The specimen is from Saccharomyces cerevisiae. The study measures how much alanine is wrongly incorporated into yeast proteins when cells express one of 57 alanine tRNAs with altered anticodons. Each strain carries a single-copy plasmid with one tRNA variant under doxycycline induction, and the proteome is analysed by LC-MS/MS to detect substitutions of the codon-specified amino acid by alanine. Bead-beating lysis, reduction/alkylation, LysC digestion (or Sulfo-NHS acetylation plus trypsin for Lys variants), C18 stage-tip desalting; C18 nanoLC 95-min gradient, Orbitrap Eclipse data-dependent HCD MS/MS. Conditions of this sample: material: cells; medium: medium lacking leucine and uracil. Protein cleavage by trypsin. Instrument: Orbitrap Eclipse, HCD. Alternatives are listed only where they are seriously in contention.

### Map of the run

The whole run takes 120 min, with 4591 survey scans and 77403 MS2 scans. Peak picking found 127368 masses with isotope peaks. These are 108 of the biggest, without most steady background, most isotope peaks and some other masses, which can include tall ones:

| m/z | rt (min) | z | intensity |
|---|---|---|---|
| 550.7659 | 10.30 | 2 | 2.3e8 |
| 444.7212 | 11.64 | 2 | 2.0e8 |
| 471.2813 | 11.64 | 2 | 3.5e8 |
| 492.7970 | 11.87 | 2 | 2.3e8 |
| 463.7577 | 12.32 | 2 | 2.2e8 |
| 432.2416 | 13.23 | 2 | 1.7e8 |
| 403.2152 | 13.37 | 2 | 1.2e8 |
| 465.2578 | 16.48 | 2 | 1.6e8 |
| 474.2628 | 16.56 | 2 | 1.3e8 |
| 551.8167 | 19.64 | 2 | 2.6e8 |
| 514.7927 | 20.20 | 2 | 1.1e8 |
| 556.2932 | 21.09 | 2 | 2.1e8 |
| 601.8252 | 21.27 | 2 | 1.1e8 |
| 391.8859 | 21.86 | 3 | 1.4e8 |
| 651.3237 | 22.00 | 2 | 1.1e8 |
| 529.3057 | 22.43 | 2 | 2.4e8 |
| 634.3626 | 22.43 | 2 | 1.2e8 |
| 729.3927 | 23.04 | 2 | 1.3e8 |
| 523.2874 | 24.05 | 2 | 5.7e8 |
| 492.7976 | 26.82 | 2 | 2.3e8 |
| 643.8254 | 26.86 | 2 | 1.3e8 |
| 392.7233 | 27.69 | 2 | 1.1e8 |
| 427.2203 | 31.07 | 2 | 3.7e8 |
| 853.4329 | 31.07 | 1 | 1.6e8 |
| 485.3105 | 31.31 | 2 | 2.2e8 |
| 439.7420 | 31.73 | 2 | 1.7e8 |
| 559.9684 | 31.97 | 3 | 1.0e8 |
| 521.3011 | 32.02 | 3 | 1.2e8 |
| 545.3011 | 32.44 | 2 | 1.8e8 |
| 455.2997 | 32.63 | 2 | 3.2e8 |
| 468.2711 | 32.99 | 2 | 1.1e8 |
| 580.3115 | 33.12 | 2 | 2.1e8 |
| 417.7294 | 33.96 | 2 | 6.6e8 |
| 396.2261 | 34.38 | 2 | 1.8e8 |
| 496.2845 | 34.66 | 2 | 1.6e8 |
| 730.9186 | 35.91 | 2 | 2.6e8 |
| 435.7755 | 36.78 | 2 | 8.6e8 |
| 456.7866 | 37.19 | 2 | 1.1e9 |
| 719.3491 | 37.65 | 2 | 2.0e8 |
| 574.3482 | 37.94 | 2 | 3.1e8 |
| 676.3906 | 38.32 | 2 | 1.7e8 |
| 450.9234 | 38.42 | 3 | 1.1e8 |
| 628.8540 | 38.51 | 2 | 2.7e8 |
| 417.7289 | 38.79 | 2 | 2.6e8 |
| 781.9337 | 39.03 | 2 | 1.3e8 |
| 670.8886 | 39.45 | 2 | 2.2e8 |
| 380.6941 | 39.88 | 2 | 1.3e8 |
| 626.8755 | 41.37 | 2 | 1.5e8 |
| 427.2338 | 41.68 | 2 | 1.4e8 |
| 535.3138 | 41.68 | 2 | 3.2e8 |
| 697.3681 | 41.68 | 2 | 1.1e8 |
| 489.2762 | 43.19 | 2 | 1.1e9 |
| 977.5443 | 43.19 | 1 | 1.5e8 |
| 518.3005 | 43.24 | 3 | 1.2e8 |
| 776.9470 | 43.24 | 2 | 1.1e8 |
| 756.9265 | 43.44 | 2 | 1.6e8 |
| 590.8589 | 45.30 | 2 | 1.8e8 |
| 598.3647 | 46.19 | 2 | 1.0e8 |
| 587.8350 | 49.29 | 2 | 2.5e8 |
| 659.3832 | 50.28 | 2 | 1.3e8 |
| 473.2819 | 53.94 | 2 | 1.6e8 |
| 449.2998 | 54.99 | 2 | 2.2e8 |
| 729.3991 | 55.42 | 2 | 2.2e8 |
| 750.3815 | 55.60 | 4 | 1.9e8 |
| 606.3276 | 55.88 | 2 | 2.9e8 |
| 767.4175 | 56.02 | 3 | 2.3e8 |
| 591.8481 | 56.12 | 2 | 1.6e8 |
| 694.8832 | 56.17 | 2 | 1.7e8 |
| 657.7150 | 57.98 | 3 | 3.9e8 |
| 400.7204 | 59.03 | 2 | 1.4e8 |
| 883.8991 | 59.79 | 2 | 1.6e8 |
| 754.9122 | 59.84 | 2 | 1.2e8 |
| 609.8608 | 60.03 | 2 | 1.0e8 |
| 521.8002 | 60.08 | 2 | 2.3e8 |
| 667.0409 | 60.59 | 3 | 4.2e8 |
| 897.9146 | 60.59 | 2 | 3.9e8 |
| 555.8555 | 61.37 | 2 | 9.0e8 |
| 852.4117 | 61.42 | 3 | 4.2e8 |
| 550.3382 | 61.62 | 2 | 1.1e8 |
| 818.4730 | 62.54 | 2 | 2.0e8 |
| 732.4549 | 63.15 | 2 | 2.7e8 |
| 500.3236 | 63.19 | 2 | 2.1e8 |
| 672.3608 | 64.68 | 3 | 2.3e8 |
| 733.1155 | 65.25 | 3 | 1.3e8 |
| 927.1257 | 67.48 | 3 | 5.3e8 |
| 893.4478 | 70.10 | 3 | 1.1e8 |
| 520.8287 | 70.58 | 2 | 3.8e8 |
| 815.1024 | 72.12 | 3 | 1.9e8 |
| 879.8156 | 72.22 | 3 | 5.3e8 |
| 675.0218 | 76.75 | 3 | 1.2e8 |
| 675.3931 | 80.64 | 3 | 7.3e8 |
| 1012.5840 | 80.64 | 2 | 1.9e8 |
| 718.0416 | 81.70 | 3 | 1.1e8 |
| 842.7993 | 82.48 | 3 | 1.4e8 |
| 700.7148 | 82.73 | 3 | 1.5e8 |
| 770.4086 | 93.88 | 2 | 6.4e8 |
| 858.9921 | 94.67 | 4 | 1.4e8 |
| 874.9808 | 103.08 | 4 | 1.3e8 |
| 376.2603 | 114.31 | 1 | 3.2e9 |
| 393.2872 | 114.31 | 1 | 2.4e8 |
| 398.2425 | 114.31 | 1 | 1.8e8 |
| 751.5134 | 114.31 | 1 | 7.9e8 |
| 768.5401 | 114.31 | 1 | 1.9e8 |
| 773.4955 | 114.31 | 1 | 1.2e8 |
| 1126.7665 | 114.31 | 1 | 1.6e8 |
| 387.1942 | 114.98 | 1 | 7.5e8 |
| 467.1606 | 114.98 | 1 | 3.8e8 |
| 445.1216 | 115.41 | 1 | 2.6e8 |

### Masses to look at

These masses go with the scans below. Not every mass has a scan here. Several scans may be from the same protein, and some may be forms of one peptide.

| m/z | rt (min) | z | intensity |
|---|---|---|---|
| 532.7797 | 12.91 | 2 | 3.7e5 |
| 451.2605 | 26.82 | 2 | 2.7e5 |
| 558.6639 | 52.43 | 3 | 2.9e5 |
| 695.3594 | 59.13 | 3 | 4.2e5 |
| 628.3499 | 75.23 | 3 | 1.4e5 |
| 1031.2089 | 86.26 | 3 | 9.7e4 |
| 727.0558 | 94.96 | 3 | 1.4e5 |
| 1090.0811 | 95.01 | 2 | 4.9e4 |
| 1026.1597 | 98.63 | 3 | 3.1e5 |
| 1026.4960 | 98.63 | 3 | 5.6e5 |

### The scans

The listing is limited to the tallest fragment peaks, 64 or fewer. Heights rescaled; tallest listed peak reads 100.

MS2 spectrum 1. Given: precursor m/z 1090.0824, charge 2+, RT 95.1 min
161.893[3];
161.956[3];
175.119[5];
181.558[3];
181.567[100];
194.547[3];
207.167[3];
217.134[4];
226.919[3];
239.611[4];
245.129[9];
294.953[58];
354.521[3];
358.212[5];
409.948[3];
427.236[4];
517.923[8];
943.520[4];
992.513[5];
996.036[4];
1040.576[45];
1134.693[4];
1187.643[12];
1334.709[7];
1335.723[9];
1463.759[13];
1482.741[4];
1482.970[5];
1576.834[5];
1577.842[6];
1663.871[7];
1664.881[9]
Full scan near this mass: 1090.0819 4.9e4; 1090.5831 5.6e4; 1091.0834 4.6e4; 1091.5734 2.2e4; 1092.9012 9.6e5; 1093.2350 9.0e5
Explained peaks: y1 +R 175.12, y8 943.52, y9 +P 1040.58, y10 +F 1187.64, y11 +F 1334.71, y12 +E 1463.76, y13 +L 1576.83, y14 +S 1663.87, b9 992.51, int PFI 358.21, y11 iso1 1335.72, y13 iso1 1577.84, y14 iso1 1664.88
Suggested sequence: ASPFISLEFFPPK(ac)TELGTR
Confidence: 90%
Other contenders: nothing close
From: Methylenetetrahydrofolate reductase 1 (MET12, P46151)

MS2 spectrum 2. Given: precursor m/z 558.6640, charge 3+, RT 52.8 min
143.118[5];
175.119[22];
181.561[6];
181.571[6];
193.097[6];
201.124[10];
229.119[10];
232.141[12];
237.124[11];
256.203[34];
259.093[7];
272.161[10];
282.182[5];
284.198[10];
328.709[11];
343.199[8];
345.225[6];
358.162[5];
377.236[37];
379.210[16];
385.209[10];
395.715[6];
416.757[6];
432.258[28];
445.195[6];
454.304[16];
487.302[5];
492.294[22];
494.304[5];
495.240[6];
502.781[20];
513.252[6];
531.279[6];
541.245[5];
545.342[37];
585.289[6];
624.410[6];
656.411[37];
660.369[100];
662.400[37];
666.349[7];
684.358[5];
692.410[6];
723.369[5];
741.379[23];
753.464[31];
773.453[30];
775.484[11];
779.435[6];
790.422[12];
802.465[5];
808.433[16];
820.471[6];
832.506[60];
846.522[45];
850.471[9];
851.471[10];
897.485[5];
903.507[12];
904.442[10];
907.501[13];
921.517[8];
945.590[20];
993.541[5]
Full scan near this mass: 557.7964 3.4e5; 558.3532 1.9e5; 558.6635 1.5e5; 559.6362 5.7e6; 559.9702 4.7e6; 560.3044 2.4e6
Explained peaks: y1 +R 175.12, y6 656.41, y6^2 328.71, y7 +P 753.46, y7^2 377.24, b8 808.43, b9 +I 921.52, b8-18 790.42, b8-18^2 395.72, b9-18 903.51, imm. K(ac) 143.12
Suggested sequence: AAK(ac)LSHASIPPAILSR
Confidence: 90%
Other contenders: nothing close
From: Methylenetetrahydrofolate reductase 1 (MET12, P46151)

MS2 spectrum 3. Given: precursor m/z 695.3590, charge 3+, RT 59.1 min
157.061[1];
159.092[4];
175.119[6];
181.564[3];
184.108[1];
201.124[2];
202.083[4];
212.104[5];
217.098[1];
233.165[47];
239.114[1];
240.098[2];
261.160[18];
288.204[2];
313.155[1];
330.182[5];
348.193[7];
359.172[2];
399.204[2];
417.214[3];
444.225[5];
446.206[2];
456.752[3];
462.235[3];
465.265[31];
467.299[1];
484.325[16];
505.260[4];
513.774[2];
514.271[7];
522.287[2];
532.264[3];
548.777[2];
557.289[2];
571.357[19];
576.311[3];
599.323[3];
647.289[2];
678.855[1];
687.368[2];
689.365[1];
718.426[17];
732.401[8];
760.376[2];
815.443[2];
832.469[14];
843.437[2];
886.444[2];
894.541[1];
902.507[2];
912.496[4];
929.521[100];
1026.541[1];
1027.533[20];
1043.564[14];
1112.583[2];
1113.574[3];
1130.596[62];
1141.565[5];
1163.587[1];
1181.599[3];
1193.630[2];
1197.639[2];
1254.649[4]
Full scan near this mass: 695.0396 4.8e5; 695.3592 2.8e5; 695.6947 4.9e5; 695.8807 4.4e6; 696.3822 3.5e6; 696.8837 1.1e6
Explained peaks: y1 +R 175.12, y4 +HYG 532.26, y5 +D 647.29, y6 +L 760.38, y8 +PK(ac) 1027.53, y8^2 514.27, y9 +K(ac) 1197.64, y9^2 599.32, y8-18^2 505.26, b2-18 239.11, b2-17 240.10, imm. W 159.09
Suggested sequence: QQWETTLK(ac)PK(ac)LDHYGR
Confidence: 40%
Other contenders: nothing close
From: Methylenetetrahydrofolate reductase 1 (MET12, P46151), if the peptide is right

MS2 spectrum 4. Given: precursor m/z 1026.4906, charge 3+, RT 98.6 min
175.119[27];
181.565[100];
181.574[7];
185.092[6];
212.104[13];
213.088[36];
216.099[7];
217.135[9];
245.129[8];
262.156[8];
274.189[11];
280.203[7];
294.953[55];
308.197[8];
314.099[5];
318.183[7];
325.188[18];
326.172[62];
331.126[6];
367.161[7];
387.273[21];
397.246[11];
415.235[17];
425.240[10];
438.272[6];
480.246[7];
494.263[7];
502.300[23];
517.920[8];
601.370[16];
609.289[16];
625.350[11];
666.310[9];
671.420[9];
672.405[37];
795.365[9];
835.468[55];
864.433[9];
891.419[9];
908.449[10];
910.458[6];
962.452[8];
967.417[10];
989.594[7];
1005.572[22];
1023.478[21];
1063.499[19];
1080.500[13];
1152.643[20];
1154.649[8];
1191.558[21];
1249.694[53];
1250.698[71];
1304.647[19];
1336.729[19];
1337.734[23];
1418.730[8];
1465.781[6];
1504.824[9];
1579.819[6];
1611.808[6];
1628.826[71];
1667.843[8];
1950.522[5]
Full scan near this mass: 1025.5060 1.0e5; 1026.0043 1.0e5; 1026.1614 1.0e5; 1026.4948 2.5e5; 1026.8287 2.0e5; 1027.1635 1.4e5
Explained peaks: y1 +R 175.12, y2 +V 274.19, y3 +L 387.27, y4 +D 502.30, y5 +V 601.37, y6 +A 672.41, y7 +Y 835.47, y8 +K(ac) 1005.57, y9 +F 1152.64, y10 +P 1249.69, y10^2 625.35, y11 +S 1336.73, y12 +E 1465.78, y14 +SN(deam) 1667.84, b4 367.16, b5 +I 480.25, b7 +GE 666.31, b9 +DW 967.42, b10 +L 1080.50, int PPI 308.20, int DSQ 331.13, int PFK(ac) 415.24, int PPIGE 494.26, int PPIGED 609.29, y10 iso1 1250.70, y11 iso1 1337.73
Suggested sequence: GDPPIGEDWLDSQSN(deam)ESPFK(ac)YAVDLVR
Confidence: 45%
Other contenders: GDPPIGEDWLDSQSNESPFK(ac)YAVDLVR via the M+1 peak - 25%; GDPPIGEDWLDSQ(deam)SNESPFK(ac)YAVDLVR - 20%
The extra dalton could be deamidation or an isotope peak.
From: Methylenetetrahydrofolate reductase 1 (MET12, P46151)

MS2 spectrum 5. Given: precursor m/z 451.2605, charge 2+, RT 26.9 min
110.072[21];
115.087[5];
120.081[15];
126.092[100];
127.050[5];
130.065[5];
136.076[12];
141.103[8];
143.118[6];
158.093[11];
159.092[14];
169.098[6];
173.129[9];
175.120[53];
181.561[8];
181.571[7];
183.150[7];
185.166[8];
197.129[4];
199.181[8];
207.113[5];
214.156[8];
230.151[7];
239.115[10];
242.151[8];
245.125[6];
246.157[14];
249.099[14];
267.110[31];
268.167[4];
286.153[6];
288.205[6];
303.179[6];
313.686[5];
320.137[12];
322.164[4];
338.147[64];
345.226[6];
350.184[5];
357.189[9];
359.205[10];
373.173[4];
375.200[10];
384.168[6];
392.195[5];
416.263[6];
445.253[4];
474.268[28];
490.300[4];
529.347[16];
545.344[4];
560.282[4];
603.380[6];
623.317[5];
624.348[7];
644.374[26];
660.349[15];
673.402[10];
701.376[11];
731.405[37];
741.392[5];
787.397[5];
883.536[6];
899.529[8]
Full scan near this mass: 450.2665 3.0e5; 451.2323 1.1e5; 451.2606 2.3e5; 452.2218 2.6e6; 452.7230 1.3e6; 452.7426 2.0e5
Explained peaks: y1 +R 175.12, y2 +Q 303.18, y3 +L 416.26, y4 +L 529.35, y5 +D 644.37, y6 +S 731.41, b3 +K(ac)SD 373.17, y1-17 158.09, y2-17 286.15, y5-18^2 313.69, a1 143.12, a2 230.15, imm. K(ac)-17 126.09
Suggested sequence: K(ac)SDLLQR
Confidence: 90%
Other contenders: nothing close
From: Altered inheritance of mitochondria protein 34, mitochondrial (AIM34, Q03673)

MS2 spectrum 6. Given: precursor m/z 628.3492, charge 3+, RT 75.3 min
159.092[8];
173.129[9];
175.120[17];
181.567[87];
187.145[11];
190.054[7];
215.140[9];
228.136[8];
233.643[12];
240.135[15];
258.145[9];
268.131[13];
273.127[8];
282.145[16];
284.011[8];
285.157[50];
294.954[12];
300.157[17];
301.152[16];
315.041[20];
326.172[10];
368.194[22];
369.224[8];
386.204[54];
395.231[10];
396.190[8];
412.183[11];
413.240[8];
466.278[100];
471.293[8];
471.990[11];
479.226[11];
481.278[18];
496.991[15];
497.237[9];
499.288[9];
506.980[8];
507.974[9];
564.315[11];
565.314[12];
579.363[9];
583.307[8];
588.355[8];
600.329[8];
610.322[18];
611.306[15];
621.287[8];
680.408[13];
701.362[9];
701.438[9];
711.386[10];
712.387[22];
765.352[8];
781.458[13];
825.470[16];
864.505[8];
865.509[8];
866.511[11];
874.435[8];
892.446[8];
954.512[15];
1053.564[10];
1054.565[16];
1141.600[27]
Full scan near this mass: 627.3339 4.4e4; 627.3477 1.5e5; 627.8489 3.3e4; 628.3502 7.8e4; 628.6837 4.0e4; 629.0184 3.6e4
Explained peaks: y1 +R 175.12, y3 +PP 369.22, y4 +P 466.28, y4^2 233.64, y5 +L 579.36, y6 +T 680.41, y7 +T 781.46, b5 621.29, b8 +ISA 892.45, y15-17^2 825.47, b8-18 874.44, int PLTT 413.24
Suggested sequence: DTFSK(ac)ISAPLTTLPPPR
Confidence: 98%
Other contenders: nothing close
From: Probable DNA-binding protein SNT1 (SNT1, P25357)

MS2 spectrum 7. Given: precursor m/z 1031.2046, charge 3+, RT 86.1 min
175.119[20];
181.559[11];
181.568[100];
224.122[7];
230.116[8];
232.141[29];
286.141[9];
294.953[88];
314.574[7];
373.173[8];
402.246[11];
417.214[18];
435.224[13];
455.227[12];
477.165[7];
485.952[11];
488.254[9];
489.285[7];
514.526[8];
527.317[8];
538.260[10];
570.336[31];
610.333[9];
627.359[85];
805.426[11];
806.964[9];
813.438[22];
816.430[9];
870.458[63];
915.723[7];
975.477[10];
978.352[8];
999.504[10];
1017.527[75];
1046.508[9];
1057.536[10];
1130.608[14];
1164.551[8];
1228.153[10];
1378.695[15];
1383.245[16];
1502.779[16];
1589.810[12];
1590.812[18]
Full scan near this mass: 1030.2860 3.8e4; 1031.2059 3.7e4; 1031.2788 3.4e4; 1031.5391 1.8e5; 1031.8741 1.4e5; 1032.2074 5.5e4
Explained peaks: y1 +R 175.12, y2 +G 232.14, y3 +K(ac) 402.25, y5 +PA 570.34, y6 +G 627.36, y7 +W 813.44, y8 +G 870.46, y9 +F 1017.53, y10 +I 1130.61, b4 435.22, b15 1502.78, b16 +S 1589.81, y6-17 610.33, b4-18 417.21, b8-18 816.43, int DK(ac) 286.14, int SDK(ac) 373.17, int PATNA 455.23, b16 iso1 1590.81
Suggested sequence: GYLTLASQPATNATLSSDK(ac)IFGWGPAK(ac)GR
Confidence: 40%
Other contenders: nothing close
From: Methylenetetrahydrofolate reductase 1 (MET12, P46151), if the peptide is right

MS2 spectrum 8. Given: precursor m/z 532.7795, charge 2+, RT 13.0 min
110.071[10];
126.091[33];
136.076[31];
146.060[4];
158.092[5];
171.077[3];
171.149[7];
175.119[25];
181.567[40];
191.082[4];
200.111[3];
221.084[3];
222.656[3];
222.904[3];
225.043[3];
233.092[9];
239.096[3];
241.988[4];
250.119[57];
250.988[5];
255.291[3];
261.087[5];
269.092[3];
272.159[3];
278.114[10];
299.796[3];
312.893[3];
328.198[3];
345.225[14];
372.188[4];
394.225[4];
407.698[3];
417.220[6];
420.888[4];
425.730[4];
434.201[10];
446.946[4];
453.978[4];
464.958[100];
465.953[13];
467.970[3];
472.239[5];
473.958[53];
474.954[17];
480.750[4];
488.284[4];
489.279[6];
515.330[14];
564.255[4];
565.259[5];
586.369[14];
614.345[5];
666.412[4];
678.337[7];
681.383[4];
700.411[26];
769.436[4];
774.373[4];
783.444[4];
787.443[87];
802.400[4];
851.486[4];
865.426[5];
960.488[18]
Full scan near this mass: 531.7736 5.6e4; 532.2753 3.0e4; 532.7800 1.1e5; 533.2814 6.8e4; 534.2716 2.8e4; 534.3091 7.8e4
Explained peaks: y1 +R 175.12, y2 +K(ac) 345.23, y3 +K(ac) 515.33, y4 +A 586.37, y5 +N 700.41, y6 +S 787.44, y6^2 394.23, b2 +NY 278.11, y1-17 158.09, y2-17 328.20, y6-18 769.44, b2-17 261.09, a2 250.12, imm. K(ac)-17 126.09, imm. Y 136.08
Suggested sequence: NYSNAK(ac)K(ac)R
Confidence: 90%
Other contenders: nothing close
From: Protein PXR1 (PXR1, P53335)

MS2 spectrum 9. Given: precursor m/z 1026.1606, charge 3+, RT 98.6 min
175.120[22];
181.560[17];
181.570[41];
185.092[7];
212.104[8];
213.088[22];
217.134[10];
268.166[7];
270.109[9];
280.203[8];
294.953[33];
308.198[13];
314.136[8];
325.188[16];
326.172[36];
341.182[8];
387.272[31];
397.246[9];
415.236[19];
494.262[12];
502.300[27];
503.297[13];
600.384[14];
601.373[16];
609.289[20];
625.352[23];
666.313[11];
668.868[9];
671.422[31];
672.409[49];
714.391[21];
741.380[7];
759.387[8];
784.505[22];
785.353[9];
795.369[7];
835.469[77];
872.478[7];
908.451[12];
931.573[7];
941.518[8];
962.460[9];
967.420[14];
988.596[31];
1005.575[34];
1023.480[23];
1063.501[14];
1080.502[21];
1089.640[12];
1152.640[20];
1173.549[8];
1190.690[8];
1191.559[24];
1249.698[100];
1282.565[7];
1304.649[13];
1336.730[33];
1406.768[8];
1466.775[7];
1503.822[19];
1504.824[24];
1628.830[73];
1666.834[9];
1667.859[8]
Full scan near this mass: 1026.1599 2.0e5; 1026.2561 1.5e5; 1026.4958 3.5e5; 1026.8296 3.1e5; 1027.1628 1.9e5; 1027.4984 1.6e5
Explained peaks: y1 +R 175.12, y3 +LV 387.27, y4 +D 502.30, y5 +V 601.37, y6 +A 672.41, y7 +Y 835.47, y8 +K(ac) 1005.58, y8^2 503.30, y9 +F 1152.64, y10 +P 1249.70, y10^2 625.35, y11 +S 1336.73, y11^2 668.87, y14 +SNE 1666.83, b3 +GDP 270.11, b7 666.31, b9 +DW 967.42, b10 +L 1080.50, b12 +DS 1282.57, int SP 185.09, int DP 213.09, int PIG 268.17, int PPI 308.20, int ESP 314.14, int PFK(ac) 415.24, int PPIGE 494.26, int PPIGED 609.29
Suggested sequence: GDPPIGEDWLDSQSNESPFK(ac)YAVDLVR
Confidence: 99%
Other contenders: nothing close
From: Methylenetetrahydrofolate reductase 1 (MET12, P46151)

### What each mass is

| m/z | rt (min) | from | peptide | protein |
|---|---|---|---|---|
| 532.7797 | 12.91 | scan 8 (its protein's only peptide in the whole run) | NYSNAK(ac)K(ac)R | PXR1 (rests on one peptide) |
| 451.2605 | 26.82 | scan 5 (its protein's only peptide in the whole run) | K(ac)SDLLQR | AIM34 (rests on one peptide) |
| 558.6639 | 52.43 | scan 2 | AAK(ac)LSHASIPPAILSR | MET12 |
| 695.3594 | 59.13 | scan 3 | QQWETTLK(ac)PK(ac)LDHYGR (only a guess) | MET12, if the peptide is right |
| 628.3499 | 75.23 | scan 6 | DTFSK(ac)ISAPLTTLPPPR | SNT1 |
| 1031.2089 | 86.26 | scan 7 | GYLTLASQPATNATLSSDK(ac)IFGWGPAK(ac)GR (only a guess) | MET12, if the peptide is right |
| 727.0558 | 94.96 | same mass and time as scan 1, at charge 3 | ASPFISLEFFPPK(ac)TELGTR | MET12 |
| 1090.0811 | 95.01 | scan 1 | ASPFISLEFFPPK(ac)TELGTR | MET12 |
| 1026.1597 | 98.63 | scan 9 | GDPPIGEDWLDSQSNESPFK(ac)YAVDLVR | MET12 |
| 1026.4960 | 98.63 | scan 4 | GDPPIGEDWLDSQSN(deam)ESPFK(ac)YAVDLVR (uncertain) | MET12 |

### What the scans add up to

- Scans 1, 2, 4 and 9: 3 peptides of Methylenetetrahydrofolate reductase 1 (MET12, P46151). These scans cover residues 11-29, 109-135 and 230-245 of its 657 residues. Scans 3 and 7 may belong here too.